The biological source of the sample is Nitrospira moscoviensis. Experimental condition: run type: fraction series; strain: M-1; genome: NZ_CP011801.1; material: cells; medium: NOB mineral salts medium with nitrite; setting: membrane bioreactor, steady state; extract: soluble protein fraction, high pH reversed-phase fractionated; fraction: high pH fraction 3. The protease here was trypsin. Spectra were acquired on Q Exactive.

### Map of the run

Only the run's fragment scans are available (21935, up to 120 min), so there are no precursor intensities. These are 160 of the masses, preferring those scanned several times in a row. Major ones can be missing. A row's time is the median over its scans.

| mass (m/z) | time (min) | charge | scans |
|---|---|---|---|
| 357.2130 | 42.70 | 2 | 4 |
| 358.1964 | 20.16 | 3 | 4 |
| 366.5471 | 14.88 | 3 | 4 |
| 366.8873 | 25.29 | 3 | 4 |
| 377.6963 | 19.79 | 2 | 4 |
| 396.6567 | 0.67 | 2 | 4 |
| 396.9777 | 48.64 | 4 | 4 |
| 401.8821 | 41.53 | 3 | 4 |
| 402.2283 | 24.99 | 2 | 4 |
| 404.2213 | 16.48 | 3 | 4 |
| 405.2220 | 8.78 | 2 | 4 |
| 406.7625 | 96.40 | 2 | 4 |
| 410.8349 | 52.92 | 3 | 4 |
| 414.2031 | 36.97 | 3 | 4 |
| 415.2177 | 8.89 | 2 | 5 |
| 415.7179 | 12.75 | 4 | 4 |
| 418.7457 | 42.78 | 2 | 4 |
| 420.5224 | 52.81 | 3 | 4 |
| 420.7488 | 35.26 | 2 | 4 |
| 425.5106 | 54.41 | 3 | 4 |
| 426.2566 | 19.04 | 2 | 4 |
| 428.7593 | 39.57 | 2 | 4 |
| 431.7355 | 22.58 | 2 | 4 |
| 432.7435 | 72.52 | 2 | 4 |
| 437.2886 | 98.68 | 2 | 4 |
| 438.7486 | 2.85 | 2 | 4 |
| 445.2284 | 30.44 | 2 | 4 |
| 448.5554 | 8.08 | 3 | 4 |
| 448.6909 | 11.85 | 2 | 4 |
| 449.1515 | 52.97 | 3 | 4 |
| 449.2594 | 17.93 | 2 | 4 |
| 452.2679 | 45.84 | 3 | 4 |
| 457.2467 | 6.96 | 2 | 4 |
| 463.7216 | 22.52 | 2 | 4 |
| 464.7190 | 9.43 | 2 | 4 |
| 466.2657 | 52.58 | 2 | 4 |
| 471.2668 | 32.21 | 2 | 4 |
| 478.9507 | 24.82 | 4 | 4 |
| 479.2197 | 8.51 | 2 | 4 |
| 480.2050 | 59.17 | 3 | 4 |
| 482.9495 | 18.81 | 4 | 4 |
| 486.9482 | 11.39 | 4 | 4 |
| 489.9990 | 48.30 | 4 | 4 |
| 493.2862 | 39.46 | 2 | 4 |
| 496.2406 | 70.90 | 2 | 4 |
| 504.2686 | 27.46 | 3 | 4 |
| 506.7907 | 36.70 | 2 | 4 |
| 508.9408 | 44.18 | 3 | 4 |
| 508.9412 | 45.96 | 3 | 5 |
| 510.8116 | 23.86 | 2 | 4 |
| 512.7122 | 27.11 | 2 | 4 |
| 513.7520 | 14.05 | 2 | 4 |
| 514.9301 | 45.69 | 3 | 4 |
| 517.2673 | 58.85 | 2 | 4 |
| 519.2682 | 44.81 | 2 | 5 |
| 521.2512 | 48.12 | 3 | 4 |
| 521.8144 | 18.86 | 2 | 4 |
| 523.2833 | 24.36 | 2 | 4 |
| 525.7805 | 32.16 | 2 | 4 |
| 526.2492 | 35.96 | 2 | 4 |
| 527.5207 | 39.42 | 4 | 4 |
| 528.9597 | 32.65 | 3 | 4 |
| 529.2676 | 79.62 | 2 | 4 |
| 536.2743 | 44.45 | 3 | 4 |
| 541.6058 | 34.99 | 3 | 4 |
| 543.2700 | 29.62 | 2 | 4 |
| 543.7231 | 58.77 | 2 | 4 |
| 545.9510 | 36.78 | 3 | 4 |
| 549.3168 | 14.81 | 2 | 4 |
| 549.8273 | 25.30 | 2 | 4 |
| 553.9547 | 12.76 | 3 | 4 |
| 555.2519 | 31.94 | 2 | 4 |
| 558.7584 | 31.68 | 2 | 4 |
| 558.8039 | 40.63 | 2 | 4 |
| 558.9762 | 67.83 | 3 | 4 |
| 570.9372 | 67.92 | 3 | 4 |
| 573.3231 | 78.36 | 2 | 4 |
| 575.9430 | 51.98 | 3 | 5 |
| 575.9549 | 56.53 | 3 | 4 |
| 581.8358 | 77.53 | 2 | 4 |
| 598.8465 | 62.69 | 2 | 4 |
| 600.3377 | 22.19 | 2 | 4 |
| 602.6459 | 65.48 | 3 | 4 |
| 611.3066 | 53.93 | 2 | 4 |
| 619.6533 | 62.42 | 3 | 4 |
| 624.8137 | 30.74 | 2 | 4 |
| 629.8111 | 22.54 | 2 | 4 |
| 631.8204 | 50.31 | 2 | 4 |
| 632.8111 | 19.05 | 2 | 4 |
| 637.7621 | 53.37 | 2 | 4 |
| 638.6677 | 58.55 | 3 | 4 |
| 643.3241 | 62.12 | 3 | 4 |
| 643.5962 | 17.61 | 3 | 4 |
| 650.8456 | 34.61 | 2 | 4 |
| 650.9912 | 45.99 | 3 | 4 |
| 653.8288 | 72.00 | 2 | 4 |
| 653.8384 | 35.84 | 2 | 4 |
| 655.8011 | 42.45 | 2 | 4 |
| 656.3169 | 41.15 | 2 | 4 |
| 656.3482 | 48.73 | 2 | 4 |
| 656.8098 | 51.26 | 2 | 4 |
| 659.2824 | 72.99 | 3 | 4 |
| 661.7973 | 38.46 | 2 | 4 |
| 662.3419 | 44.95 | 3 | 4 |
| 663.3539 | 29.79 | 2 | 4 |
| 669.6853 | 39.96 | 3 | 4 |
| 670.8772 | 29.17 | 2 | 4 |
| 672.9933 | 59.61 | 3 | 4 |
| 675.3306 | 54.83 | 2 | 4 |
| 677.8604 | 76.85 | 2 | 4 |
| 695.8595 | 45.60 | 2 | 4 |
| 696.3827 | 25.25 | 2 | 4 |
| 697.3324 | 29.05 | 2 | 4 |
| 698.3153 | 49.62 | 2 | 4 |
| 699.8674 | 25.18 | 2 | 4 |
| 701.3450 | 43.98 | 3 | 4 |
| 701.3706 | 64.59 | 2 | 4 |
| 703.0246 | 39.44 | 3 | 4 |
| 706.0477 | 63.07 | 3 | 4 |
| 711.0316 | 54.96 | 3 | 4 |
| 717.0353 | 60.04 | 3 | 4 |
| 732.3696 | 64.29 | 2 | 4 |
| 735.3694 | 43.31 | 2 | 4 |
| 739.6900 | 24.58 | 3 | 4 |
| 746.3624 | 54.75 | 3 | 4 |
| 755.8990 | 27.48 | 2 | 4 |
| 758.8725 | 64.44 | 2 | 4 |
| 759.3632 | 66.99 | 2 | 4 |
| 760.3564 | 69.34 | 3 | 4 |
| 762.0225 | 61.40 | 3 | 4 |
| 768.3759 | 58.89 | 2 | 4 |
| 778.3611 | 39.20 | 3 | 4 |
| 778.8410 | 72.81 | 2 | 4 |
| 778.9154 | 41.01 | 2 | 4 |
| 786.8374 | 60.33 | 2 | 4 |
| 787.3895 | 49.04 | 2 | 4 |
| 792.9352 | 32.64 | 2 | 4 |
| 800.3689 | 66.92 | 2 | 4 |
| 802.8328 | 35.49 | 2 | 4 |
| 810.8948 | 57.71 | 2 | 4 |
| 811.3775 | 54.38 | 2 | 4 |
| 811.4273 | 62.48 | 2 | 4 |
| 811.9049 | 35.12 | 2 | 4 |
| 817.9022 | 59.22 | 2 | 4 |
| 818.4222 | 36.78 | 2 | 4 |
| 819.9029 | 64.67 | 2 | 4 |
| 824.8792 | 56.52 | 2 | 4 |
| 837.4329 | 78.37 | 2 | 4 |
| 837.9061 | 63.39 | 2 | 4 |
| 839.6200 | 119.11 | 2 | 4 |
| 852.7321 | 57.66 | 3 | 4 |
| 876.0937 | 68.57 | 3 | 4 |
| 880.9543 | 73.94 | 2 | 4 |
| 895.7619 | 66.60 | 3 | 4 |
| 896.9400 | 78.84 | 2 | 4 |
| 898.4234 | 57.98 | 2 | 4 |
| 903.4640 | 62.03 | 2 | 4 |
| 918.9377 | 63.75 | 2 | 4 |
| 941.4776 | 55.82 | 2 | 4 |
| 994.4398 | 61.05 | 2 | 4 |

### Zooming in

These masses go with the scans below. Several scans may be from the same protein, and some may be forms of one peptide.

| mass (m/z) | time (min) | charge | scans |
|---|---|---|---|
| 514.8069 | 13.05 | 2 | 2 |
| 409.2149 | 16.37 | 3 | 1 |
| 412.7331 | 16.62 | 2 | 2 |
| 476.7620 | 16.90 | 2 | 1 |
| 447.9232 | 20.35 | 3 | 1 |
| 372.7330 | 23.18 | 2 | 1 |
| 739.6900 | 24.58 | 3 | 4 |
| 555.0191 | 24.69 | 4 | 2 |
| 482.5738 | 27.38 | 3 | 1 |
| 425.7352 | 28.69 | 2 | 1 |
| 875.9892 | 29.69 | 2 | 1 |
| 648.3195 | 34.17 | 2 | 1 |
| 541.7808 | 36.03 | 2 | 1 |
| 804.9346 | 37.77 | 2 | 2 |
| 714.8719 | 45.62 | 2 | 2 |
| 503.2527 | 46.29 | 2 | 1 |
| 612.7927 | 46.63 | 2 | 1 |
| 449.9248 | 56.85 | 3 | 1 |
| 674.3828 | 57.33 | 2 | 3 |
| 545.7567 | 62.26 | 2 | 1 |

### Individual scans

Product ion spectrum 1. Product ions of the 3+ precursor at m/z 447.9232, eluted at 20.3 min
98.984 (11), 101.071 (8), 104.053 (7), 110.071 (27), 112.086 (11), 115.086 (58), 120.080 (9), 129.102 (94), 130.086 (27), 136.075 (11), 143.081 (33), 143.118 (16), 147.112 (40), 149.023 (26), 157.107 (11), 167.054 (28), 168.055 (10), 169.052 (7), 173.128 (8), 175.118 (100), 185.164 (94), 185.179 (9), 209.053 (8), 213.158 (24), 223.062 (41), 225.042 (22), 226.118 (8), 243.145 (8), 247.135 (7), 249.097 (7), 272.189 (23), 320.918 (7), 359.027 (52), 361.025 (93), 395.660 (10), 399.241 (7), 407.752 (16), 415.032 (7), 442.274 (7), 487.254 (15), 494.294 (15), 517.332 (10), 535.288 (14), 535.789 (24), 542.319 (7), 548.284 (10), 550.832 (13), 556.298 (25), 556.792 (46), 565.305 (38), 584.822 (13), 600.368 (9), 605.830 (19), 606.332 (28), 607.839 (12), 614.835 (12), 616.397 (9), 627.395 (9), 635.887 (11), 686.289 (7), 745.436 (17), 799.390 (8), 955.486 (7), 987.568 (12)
Marked peaks: y1 = 175.118, y4^2 = 272.189, y6^2 = 407.752, y9^2 = 565.305, y10^2 = 614.835, b2 = 213.158, b7 = 799.390, y1-18 = 157.107, y6-17^2 = 399.241, y9-18^2 = 556.298, y9-17^2 = 556.792, y10-18^2 = 605.830, y10-17^2 = 606.332, a2 = 185.164, R-17 immonium = 112.086
Match: IVAEDRDVIRR
Est. probability: 99%

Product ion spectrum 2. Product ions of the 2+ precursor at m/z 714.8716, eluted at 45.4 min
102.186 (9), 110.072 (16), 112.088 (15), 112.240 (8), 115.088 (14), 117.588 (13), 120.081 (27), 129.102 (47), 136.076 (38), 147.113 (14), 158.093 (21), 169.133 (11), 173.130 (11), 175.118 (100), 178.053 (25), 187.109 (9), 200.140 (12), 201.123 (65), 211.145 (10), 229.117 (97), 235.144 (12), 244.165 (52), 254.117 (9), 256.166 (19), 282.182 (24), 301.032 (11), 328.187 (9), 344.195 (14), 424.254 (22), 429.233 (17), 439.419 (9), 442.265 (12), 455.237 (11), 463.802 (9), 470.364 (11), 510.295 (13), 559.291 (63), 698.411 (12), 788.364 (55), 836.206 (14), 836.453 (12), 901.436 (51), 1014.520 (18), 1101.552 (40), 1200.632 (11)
Marked peaks: y1 = 175.118, y5 = 559.291, y7 = 788.364, y8 = 901.436, y9 = 1014.520, y10 = 1101.552, y11 = 1200.632, b2 = 229.117, b3 = 328.187, y1-17 = 158.093, b5-18 = 510.295, a2 = 201.123, EVSL internal = 429.233, R-17 immonium = 112.088
Match: VEVSLLNDGQQAR
Est. probability: 99%

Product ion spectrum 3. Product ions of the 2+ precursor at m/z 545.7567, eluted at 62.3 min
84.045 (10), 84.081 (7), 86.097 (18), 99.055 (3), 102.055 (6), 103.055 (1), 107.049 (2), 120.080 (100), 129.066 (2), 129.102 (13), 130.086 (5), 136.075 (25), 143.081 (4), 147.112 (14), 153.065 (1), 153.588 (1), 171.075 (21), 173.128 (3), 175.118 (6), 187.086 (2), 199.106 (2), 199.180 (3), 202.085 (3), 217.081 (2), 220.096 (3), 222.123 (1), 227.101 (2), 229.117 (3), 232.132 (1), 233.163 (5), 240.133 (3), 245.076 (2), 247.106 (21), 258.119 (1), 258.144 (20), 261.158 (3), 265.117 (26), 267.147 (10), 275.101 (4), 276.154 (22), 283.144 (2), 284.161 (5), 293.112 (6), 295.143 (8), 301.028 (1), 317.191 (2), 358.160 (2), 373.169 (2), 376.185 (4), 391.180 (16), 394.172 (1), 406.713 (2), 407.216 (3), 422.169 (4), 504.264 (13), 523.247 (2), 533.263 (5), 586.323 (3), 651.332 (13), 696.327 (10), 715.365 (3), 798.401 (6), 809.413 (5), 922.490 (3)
Marked peaks: y1 = 147.112, y2 = 276.154, y3 = 391.180, y4 = 504.264, y5 = 651.332, y6 = 798.401, b2 = 293.112, y1-18 = 129.102, y1-17 = 130.086, y2-18 = 258.144, y3-18 = 373.169, b2-18 = 275.101, b3-18 = 422.169, a1 = 102.055, a2 = 265.117, DE-28 internal = 217.081, ID internal = 229.117, FI-28 internal = 233.163, DE internal = 245.076, FI internal = 261.158, FF-28 internal = 267.147, FF internal = 295.143, IDE internal = 358.160, FID internal = 376.185, E-18 immonium = 84.045, K-17 immonium = 84.081, L/I immonium = 86.097, F immonium = 120.080, Y immonium = 136.075
Match: EYFFIDEK
Est. probability: 99%

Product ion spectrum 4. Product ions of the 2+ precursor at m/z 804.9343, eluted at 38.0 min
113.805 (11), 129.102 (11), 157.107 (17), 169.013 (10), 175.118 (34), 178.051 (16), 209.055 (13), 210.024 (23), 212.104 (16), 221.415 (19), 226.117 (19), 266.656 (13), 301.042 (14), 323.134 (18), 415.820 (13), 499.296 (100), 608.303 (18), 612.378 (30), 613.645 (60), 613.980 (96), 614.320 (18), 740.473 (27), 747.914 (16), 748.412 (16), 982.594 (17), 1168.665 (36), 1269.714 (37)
Marked peaks: y1 = 175.118, y4 = 499.296, y5 = 612.378, y6 = 740.473, y8 = 982.594, y10 = 1168.665, y11 = 1269.714, y13^2 = 747.914, b2 = 212.104, y1-18 = 157.107, b3-17 = 323.134, PQ internal = 226.117, y13^2+i = 748.412
Match: NPQTGEEIKIPAK[+27.9949]R
Est. probability: 85%

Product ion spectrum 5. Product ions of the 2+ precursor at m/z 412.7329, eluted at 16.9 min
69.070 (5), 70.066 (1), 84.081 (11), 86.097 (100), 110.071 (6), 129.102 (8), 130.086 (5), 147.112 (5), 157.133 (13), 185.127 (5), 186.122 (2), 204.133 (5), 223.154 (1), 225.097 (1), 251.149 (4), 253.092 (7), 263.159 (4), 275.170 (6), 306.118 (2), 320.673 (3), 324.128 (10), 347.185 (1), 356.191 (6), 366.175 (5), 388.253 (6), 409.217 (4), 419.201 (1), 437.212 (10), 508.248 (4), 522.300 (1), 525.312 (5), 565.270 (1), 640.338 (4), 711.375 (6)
Marked peaks: y1 = 147.112, y2 = 204.133, y3 = 275.170, y4 = 388.253, y5 = 525.312, y5^2 = 263.159, y6 = 640.338, y6^2 = 320.673, y7 = 711.375, y7^2 = 356.191, b2 = 185.127, b4 = 437.212, y1-18 = 129.102, y1-17 = 130.086, y2-18 = 186.122, y7-18^2 = 347.185, b4-18 = 419.201, a2 = 157.133, a4 = 409.217, HL-28 internal = 223.154, DH-28 internal = 225.097, HL internal = 251.149, DH internal = 253.092, ADH internal = 324.128, DHL internal = 366.175, K-17 immonium = 84.081, L/I immonium = 86.097, H immonium = 110.071
Match: IADHLAGK
Est. probability: 99%

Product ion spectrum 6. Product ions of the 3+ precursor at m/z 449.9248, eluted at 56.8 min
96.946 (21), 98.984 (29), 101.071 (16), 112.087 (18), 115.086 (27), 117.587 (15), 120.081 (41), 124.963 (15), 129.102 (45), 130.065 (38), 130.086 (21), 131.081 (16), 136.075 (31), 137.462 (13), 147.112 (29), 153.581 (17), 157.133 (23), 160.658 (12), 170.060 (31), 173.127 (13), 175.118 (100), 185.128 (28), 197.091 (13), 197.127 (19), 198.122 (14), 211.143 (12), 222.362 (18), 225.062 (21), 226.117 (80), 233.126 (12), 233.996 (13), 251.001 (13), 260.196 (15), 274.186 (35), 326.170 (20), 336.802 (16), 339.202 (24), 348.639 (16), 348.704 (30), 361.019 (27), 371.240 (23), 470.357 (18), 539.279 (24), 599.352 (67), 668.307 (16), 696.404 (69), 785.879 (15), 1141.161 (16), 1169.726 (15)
Marked peaks: y1 = 175.118, y2 = 274.186, y5 = 599.352, y6 = 696.404, y6^2 = 348.704, b2 = 185.128, b5 = 539.279, a2 = 157.133, PEV internal = 326.170, PQL internal = 339.202, Q immonium = 101.071, R-17 immonium = 112.087
Match: LAEPQLPPEVVR
Est. probability: 99%

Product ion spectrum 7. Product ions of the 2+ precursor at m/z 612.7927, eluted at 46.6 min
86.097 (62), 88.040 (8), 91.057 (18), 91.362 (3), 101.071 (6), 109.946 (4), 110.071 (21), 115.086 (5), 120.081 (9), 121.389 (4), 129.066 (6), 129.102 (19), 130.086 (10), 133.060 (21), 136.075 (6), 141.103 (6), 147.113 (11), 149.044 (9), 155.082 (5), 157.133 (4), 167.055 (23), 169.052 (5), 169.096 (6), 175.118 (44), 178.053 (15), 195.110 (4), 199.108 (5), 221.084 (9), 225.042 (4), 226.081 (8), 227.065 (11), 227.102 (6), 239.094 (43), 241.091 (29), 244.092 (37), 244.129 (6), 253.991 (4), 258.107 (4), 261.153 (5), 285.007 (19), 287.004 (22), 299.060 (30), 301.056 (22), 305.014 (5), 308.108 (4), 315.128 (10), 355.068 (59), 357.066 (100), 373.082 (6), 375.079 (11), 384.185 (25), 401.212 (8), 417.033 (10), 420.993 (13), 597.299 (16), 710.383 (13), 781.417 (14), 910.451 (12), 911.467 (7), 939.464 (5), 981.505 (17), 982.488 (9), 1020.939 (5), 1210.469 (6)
Marked peaks: y1 = 175.118, y5 = 597.299, y6 = 710.383, y7 = 781.417, y8 = 910.451, y9 = 981.505, b2 = 244.092, b3 = 315.128, b2-18 = 226.081, b2-17 = 227.065, a1 = 88.040, L/I immonium = 86.097, Q immonium = 101.071, F immonium = 120.081
Match: DQAEALSSTFR
Est. probability: 99%

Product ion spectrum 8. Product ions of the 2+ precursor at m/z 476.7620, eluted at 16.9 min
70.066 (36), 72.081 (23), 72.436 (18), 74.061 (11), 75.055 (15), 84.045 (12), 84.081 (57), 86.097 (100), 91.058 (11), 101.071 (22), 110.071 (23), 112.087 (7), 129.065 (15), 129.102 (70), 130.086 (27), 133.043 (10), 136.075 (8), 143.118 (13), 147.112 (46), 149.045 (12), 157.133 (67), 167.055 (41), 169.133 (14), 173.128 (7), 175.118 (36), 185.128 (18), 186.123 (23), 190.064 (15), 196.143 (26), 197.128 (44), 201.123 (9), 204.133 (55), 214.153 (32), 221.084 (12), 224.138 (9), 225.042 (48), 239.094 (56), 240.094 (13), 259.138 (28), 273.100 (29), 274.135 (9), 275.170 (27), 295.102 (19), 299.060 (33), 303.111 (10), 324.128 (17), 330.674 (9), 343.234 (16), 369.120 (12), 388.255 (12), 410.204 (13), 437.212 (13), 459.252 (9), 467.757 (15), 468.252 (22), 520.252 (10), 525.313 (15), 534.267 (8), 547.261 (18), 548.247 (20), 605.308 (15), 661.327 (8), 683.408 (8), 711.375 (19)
Relative to scan 5, the neutral mass is about 128.06 Da heavier. Shared peaks include that scan's y1, y2, y3, y4, y5 and y7.
Marked peaks: y1 = 147.112, y2 = 204.133, y3 = 275.170, y4 = 388.255, y5 = 525.313, y7 = 711.375, y1-18 = 129.102, y1-17 = 130.086, y2-18 = 186.123, b2-18 = 224.138, b4-18 = 410.204, b5-18 = 547.261, b5-17 = 548.247, b5-18^2 = 274.135, b6-17 = 661.327, b6-18^2 = 330.674, a1 = 101.071, a2 = 214.153, parent-18^2 = 467.757, parent-17^2 = 468.252, ADH internal = 324.128, IADH internal = 437.212, Q-17 immonium = 84.045, K-17 immonium = 84.081, L/I immonium = 86.097, H immonium = 110.071
Match: QIADHLAGK
Est. probability: 99%

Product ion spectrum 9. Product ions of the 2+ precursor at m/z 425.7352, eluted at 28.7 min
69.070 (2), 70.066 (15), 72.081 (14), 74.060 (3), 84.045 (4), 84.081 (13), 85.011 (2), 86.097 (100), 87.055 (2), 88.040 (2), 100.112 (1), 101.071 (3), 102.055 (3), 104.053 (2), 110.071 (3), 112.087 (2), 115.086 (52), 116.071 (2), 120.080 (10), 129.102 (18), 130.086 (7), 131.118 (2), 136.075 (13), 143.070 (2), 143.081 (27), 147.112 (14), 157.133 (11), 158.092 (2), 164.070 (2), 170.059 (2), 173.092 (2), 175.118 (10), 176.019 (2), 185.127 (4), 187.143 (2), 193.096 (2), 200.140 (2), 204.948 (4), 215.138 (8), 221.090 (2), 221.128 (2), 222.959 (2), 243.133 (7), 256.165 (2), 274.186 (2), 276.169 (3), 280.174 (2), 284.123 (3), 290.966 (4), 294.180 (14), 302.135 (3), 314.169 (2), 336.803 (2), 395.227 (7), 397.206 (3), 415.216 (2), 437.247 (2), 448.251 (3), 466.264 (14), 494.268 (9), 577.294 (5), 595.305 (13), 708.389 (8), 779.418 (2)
Marked peaks: y1 = 147.112, y2 = 294.180, y3 = 395.227, y4 = 466.264, y5 = 595.305, y6 = 708.389, b2 = 143.081, b3 = 256.165, y1-18 = 129.102, y1-17 = 130.086, y2-18 = 276.169, y4-18 = 448.251, y5-18 = 577.294, a2 = 115.086, AL-28 internal = 157.133, AT internal = 173.092, AL internal = 185.127, LE-28 internal = 215.138, LE internal = 243.133, EAT-18 internal = 284.123, EAT internal = 302.135, ALE internal = 314.169, LEAT internal = 415.216, T immonium = 74.060, E-18 immonium = 84.045, K-17 immonium = 84.081, L/I immonium = 86.097, E immonium = 102.055, F immonium = 120.080
Match: AALEATFK
Est. probability: 99%

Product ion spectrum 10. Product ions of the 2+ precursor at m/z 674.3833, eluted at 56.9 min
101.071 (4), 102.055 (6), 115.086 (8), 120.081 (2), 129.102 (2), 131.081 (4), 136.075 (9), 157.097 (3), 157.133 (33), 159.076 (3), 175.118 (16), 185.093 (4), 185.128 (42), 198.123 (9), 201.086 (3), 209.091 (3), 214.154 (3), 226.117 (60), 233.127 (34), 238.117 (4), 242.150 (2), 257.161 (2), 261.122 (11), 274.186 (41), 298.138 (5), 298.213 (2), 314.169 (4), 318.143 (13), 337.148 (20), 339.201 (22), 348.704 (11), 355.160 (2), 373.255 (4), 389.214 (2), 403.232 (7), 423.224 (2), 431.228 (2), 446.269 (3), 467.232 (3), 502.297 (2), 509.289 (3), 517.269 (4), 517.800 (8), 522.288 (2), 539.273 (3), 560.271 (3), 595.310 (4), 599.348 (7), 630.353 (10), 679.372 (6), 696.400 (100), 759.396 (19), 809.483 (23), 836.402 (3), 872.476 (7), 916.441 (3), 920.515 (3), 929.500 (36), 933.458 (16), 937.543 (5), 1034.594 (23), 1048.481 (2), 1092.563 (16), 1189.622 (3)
Same neutral mass as scan 6, at another charge and at about the same time. Recurring here: scan 6's b2, y1, y2, y5, y6 and y6^2.
Marked peaks: y1 = 175.118, y2 = 274.186, y3 = 373.255, y4 = 502.297, y5 = 599.348, y6 = 696.400, y6^2 = 348.704, y7 = 809.483, y8 = 937.543, y9 = 1034.594, y9^2 = 517.800, b2 = 185.128, b3 = 314.169, y2-17 = 257.161, y6-17 = 679.372, y8-17 = 920.515, y9-17^2 = 509.289, a2 = 157.133, PQ-28 internal = 198.123, AE internal = 201.086, QL-28 internal = 214.154, PQ internal = 226.117, QL internal = 242.150, AEP internal = 298.138, EPQ-18 internal = 337.148, PQL internal = 339.201, EPQ internal = 355.160, PPEV internal = 423.224, PPEVV internal = 522.288, Q immonium = 101.071, E immonium = 102.055
Match: LAEPQLPPEVVR
Est. probability: 99%
Looks chimeric with: ASPYGIEIQDVR, 2+, precursor 674.35. Ions: b2 = 159.076, y3 = 389.214, y4 = 517.269, y5 = 630.353, y6 = 759.396, y7 = 872.476, y8 = 929.500, y9 = 1092.563, y10 = 1189.622

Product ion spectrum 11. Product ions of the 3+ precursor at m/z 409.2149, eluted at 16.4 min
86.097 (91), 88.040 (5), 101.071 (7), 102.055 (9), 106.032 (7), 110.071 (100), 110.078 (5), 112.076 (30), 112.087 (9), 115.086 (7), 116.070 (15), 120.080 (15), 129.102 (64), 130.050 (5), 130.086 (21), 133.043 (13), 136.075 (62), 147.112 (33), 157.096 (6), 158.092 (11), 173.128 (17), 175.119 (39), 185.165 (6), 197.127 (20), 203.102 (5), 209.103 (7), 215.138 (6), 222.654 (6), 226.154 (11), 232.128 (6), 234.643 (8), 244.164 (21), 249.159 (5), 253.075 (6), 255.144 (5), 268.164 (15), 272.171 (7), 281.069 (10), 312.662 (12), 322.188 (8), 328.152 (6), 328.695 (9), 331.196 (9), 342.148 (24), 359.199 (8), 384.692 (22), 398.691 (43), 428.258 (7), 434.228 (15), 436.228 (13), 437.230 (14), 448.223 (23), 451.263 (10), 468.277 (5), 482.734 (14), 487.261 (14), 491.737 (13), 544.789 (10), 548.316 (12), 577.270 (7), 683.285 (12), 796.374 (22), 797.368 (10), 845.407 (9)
Marked peaks: y1 = 147.112, y2 = 244.164, y3 = 331.196, y9^2 = 544.789, b5 = 683.285, b5^2 = 342.148, b6 = 796.374, b6^2 = 398.691, b7^2 = 448.223, b8^2 = 491.737, y1-18 = 129.102, y1-17 = 130.086, y2-18 = 226.154, y3-18^2 = 157.096, b8-18^2 = 482.734, L/I immonium = 86.097, E immonium = 102.055, H immonium = 110.071, R-17 immonium = 112.087
Match: HMREELVSPK
Est. probability: 99%

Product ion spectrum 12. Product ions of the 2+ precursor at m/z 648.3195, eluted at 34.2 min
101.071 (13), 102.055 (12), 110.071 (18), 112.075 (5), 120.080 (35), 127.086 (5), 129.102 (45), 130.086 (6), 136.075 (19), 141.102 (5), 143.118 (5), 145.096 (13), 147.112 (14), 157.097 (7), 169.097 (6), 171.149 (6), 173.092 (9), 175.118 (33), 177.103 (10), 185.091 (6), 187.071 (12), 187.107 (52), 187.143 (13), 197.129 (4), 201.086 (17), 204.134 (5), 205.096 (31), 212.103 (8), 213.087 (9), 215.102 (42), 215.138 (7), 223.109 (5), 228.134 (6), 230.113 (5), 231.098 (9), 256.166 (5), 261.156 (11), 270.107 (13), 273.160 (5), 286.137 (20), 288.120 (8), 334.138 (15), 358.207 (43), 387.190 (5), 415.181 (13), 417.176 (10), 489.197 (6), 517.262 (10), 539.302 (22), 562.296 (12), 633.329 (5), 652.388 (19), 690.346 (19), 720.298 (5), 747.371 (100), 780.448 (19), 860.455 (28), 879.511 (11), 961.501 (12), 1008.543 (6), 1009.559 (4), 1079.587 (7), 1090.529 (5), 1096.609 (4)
Marked peaks: y1 = 175.118, y5 = 562.296, y6 = 633.329, y7 = 690.346, y8 = 747.371, y9 = 860.455, y10 = 961.501, b2 = 205.096, b3 = 334.138, b4-18 = 417.176, a2 = 177.103, ASA-18 internal = 212.103, LGG internal = 228.134, ASA internal = 230.113, GET-18 internal = 270.107, GET internal = 288.120, Q immonium = 101.071, E immonium = 102.055, F immonium = 120.080
Match: FGETLGGASAQTR picked at isotope +1
Est. probability: 99%

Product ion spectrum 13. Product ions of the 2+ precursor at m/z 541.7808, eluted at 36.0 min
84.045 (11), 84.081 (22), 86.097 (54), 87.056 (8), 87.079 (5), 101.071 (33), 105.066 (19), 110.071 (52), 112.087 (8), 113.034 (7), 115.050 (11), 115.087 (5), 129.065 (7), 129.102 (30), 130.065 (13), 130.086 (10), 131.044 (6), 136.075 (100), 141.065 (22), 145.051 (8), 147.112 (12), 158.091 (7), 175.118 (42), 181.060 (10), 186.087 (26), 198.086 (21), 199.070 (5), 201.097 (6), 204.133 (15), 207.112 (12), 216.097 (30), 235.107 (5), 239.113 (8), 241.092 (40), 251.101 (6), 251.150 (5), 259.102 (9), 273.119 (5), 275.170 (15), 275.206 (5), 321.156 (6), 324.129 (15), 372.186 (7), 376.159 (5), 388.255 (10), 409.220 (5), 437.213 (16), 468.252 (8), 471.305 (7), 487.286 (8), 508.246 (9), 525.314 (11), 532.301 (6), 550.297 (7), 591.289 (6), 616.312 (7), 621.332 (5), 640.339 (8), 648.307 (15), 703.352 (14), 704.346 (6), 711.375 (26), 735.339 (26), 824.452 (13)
Compared with scan 8, this peptide measures about 130.04 Da heavier. Recurring here: that scan's y1, y2, y3, y4, y5 and y7.
Marked peaks: y1 = 147.112, y2 = 204.133, y3 = 275.170, y4 = 388.255, y5 = 525.314, y6 = 640.339, y7 = 711.375, y8 = 824.452, b1 = 131.044, b2 = 259.102, b3 = 372.186, y1-18 = 129.102, y1-17 = 130.086, y9-17^2 = 468.252, b2-18 = 241.092, ADH internal = 324.129, IADH internal = 437.213, Q-17 immonium = 84.045, K-17 immonium = 84.081, L/I immonium = 86.097, Q immonium = 101.071, H immonium = 110.071
Match: [+43.0058]-SQIADHLAGK
Est. probability: 90%

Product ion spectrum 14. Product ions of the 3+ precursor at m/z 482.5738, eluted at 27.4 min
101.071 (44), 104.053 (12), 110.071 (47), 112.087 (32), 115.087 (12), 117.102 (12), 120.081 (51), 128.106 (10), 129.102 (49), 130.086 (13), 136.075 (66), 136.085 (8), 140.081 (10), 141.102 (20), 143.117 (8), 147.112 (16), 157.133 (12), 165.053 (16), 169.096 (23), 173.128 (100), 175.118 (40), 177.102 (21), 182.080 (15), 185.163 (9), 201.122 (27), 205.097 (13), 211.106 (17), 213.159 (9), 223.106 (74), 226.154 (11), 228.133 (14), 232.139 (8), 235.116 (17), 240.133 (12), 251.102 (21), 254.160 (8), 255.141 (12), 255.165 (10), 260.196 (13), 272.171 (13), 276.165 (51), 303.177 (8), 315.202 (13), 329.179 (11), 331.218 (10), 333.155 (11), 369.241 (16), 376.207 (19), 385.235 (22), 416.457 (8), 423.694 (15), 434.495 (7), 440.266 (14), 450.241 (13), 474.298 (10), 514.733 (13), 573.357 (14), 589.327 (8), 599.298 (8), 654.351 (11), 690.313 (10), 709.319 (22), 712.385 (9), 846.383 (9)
Marked peaks: y1 = 175.118, y2 = 232.139, y4 = 450.241, y7 = 709.319, y8 = 846.383, y8^2 = 423.694, b2 = 201.122, y10-17^2 = 514.733, a2 = 173.128, TVQ internal = 329.179, Q immonium = 101.071, H immonium = 110.071, R-17 immonium = 112.087, F immonium = 120.081
Match: TVTVQAHGSDAFGR
Est. probability: 90%

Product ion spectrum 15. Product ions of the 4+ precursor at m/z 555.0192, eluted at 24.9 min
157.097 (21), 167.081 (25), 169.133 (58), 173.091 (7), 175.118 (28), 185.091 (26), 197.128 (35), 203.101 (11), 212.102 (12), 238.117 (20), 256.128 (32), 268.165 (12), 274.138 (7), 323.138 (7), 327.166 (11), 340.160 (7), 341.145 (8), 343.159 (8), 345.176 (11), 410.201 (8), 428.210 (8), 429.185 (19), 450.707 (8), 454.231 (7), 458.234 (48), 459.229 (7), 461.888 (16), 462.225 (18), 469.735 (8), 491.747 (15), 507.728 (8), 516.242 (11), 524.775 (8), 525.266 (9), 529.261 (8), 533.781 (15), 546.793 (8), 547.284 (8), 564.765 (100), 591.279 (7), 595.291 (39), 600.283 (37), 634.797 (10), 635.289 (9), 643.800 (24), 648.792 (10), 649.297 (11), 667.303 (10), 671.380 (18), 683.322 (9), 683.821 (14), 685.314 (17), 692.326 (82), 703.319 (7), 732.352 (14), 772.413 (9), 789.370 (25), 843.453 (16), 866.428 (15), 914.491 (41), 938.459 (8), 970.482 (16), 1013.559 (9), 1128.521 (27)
Marked peaks: y1 = 175.118, y4 = 458.234, y5 = 595.291, y6 = 732.352, y7 = 789.370, y9^2 = 516.242, y10 = 1128.521, y10^2 = 564.765, y11^2 = 600.283, y12^2 = 643.800, y13^2 = 692.326, y13^3 = 461.888, y17^3 = 591.279, b2 = 203.101, b3 = 274.138, b4 = 345.176, y8-17^2 = 450.707, y9-17^2 = 507.728, y12-18^2 = 634.797, y12-17^2 = 635.289, y13-18^2 = 683.322, y13-17^2 = 683.821, b2-18 = 185.091, b3-18 = 256.128, b4-18 = 327.166, b5-18 = 428.210, b6-18 = 529.261, b8-18 = 703.319, TA internal = 173.091, PN internal = 212.102, PNQ internal = 340.160, y13^3+i = 462.225
Match: TTAATTSSLPSAPNQGHHGPER
Est. probability: 99%

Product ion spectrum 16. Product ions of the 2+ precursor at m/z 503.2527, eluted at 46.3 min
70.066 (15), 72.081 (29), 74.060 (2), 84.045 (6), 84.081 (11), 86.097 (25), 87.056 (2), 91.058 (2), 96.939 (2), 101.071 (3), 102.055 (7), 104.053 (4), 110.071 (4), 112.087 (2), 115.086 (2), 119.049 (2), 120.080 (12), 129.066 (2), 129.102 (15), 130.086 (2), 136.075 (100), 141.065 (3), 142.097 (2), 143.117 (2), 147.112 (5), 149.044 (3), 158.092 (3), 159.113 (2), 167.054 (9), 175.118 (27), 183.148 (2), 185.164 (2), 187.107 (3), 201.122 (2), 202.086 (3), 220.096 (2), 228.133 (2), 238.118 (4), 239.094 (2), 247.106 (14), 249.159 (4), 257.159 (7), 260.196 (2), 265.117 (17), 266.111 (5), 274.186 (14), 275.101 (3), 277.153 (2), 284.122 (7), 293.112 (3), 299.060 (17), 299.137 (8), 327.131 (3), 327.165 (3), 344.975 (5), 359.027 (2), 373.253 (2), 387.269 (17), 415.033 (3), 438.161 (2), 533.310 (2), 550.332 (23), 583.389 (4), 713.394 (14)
Marked peaks: y1 = 175.118, y2 = 274.186, y3 = 387.269, y4 = 550.332, y5 = 713.394, b2 = 293.112, y1-17 = 158.092, y2-17 = 257.159, y4-17 = 533.310, b2-18 = 275.101, b3-18 = 438.161, a1 = 102.055, a2 = 265.117, YI-28 internal = 249.159, YI internal = 277.153, YY-28 internal = 299.137, YY internal = 327.131, V immonium = 72.081, E-18 immonium = 84.045, L/I immonium = 86.097, R-17 immonium = 112.087, Y immonium = 136.075
Match: EYYYIVR
Est. probability: 99%

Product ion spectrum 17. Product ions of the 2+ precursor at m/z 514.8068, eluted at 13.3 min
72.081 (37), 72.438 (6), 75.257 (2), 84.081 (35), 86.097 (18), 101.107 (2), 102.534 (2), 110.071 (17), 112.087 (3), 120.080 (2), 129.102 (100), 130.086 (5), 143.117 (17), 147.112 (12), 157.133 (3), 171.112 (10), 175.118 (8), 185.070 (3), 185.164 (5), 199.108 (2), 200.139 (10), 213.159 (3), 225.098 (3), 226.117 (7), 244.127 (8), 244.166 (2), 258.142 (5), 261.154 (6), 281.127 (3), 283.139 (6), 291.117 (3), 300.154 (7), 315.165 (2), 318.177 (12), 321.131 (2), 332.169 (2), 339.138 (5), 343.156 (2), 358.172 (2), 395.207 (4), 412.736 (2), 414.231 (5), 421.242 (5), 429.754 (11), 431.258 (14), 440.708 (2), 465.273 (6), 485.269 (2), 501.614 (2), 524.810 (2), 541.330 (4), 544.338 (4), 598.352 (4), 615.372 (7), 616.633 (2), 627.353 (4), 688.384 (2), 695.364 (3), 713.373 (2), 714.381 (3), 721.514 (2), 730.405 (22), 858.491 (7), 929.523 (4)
Marked peaks: y1 = 147.112, y2 = 261.154, y3 = 318.177, y4 = 431.258, y5 = 544.338, y6 = 615.372, y7 = 730.405, y8 = 858.491, y8^2 = 429.754, y9 = 929.523, y9^2 = 465.273, b2 = 171.112, b4 = 414.231, b5 = 485.269, b6 = 598.352, y1-18 = 129.102, y1-17 = 130.086, y2-17 = 244.127, y7-17 = 713.373, y8-17^2 = 421.242, a2 = 143.117, AK internal = 200.139, DAI internal = 300.154, AKD internal = 315.165, V immonium = 72.081, K-17 immonium = 84.081, L/I immonium = 86.097, K immonium = 101.107
Match: VAKDAILGNK
Est. probability: 99%

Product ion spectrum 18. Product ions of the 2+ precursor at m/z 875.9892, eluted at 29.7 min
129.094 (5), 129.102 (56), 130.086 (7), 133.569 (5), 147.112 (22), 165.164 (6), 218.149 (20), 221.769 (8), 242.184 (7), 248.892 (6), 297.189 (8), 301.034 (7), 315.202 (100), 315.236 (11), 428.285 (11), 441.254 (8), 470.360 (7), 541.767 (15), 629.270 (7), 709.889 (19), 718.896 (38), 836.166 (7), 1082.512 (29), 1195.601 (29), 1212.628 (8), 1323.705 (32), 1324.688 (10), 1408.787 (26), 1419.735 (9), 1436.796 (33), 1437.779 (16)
Marked peaks: y1 = 147.112, y2 = 218.149, y3 = 315.202, y4 = 428.285, b4 = 441.254, b10 = 1082.512, b10^2 = 541.767, b11 = 1195.601, b12 = 1323.705, b13 = 1436.796, b13^2 = 718.896, y1-18 = 129.102, y1-17 = 130.086, y3-18 = 297.189, b13-17 = 1419.735, b13-18^2 = 709.889, a13 = 1408.787, IK internal = 242.184
Match: IGRNPQTGEEIKIPAK
Est. probability: 90%

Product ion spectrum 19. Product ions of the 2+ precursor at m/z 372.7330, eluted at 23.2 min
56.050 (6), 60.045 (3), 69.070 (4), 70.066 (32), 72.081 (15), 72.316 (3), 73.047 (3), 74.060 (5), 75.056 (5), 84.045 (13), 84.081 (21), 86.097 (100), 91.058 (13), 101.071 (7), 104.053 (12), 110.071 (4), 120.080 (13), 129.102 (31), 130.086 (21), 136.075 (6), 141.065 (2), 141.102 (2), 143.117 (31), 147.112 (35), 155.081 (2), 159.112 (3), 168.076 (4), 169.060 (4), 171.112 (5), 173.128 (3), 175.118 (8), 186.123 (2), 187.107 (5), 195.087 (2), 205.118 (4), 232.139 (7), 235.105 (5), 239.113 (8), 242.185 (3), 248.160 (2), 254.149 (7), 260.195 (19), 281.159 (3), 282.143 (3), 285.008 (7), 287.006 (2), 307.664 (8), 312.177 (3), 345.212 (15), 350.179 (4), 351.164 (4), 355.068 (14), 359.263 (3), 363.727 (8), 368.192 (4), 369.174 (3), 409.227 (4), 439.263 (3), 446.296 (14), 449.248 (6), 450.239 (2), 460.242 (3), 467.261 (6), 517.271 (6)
Marked peaks: y1 = 147.112, y2 = 260.195, y3 = 359.263, y4 = 446.296, y1-18 = 129.102, y1-17 = 130.086, y2-18 = 242.185, b2-18 = 168.076, b2-17 = 169.060, b3-18 = 281.159, b3-17 = 282.143, b4-18 = 368.192, b4-17 = 369.174, b5-18 = 467.261, a1 = 101.071, parent-18^2 = 363.727, GI-28 internal = 143.117, SV-28 internal = 159.112, GI internal = 171.112, SV internal = 187.107, S immonium = 60.045, V immonium = 72.081, Q-17 immonium = 84.045, K-17 immonium = 84.081, L/I immonium = 86.097
Match: QGISVLK
Est. probability: 98%

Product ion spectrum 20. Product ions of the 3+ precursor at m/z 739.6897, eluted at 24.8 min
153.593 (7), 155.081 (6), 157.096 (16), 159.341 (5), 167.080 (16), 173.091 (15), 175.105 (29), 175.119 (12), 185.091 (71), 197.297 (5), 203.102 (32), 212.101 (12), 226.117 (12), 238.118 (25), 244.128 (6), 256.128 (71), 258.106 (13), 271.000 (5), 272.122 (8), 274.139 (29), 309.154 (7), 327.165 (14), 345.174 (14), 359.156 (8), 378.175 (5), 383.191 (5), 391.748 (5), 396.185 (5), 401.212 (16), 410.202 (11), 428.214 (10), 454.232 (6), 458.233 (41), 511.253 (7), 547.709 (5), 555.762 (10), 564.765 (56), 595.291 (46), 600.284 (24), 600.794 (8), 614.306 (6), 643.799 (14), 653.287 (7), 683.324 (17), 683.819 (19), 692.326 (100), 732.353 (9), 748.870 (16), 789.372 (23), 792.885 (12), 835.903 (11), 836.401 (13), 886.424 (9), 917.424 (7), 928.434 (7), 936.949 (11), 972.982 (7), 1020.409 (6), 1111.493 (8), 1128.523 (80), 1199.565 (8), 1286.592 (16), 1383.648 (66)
Same neutral mass as scan 15, in a different charge state and at about the same time. Recurring here: that scan's y5, y6, y7, y10, y10^2, y11^2, y12^2 and y13^2.
Marked peaks: y1 = 175.119, y3 = 401.212, y4 = 458.233, y5 = 595.291, y6 = 732.353, y7 = 789.372, y8 = 917.424, y10 = 1128.523, y10^2 = 564.765, y11 = 1199.565, y11^2 = 600.284, y12 = 1286.592, y12^2 = 643.799, y13 = 1383.648, y13^2 = 692.326, y14^2 = 748.870, y16^2 = 835.903, y17^2 = 886.424, y18^2 = 936.949, b2 = 203.102, b3 = 274.139, b4 = 345.174, y10-17 = 1111.493, y10-18^2 = 555.762, y13-18^2 = 683.324, y13-17^2 = 683.819, y18-17^2 = 928.434, b2-18 = 185.091, b3-18 = 256.128, b4-18 = 327.165, b5-18 = 428.214, a2 = 175.105, GP internal = 155.081, TA internal = 173.091, PN internal = 212.101, TAA-18 internal = 226.117, TAA internal = 244.128, y16^2+i = 836.401
Match: TTAATTSSLPSAPNQGHHGPER
Est. probability: 99%

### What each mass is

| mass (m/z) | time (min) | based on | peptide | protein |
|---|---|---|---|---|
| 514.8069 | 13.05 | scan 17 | VAKDAILGNK | hupB |
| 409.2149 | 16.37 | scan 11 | HMREELVSPK | Multidrug efflux system protein (A0A0K2G6J6) |
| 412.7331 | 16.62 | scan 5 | IADHLAGK | hupB |
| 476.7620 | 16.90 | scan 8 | QIADHLAGK | hupB |
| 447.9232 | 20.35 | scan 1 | IVAEDRDVIRR | Uncharacterized protein (A0A0K2GD02) |
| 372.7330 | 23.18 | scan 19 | QGISVLK | Multidrug efflux system protein (A0A0K2G6J6) |
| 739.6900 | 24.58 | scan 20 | TTAATTSSLPSAPNQGHHGPER | gmk |
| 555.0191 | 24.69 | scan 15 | TTAATTSSLPSAPNQGHHGPER | gmk |
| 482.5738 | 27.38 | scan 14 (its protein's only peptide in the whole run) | TVTVQAHGSDAFGR | Putative Micrococcal nuclease-like nuclease (A0A0K2GCN5) (rests on one peptide) |
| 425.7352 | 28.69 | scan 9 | AALEATFK | cztS |
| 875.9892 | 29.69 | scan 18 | IGRNPQTGEEIKIPAK | hupB |
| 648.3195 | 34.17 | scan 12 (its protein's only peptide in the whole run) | FGETLGGASAQTR picked at isotope +1 | Histidine kinase (A0A0K2GDE2) (rests on one peptide) |
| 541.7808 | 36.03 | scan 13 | [+43.0058]-SQIADHLAGK | hupB |
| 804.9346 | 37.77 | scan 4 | NPQTGEEIKIPAK[+27.9949]R | hupB |
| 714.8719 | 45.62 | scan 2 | VEVSLLNDGQQAR | cztS |
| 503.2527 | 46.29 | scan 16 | EYYYIVR | gmk |
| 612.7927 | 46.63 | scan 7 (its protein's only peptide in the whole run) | DQAEALSSTFR | Putative 3-oxoadipate enol-lactonase (A0A0K2GHL3) (rests on one peptide) |
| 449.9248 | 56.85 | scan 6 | LAEPQLPPEVVR | Multidrug efflux system protein (A0A0K2G6J6) |
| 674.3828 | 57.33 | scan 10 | LAEPQLPPEVVR | Multidrug efflux system protein (A0A0K2G6J6) |
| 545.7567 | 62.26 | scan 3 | EYFFIDEK | gmk |

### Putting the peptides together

- Scans 2 and 9: 2 peptides of histidine kinase (cztS, A0A0K2G7R8). These scans cover residues 107-114 and 378-390 of its 467 residues.
- Scans 3, 15, 16 and 20: 3 peptides of Guanylate kinase (gmk, A0A0K2GC13). These scans cover residues 2-23, 72-79 and 181-187 of its 238 residues.
- Scans 4, 5, 8, 13, 17 and 18: 6 peptides of Viral histone-like protein (hupB, A0A0K2GIF8). These scans cover residues 8-17, 61-77 and 86-95 of its 96 residues.
- Scans 6, 10, 11 and 19: 3 peptides of Multidrug efflux system protein (NITMOv2_0025, A0A0K2G6J6). These scans cover residues 114-132 and 421-430 of its 1084 residues.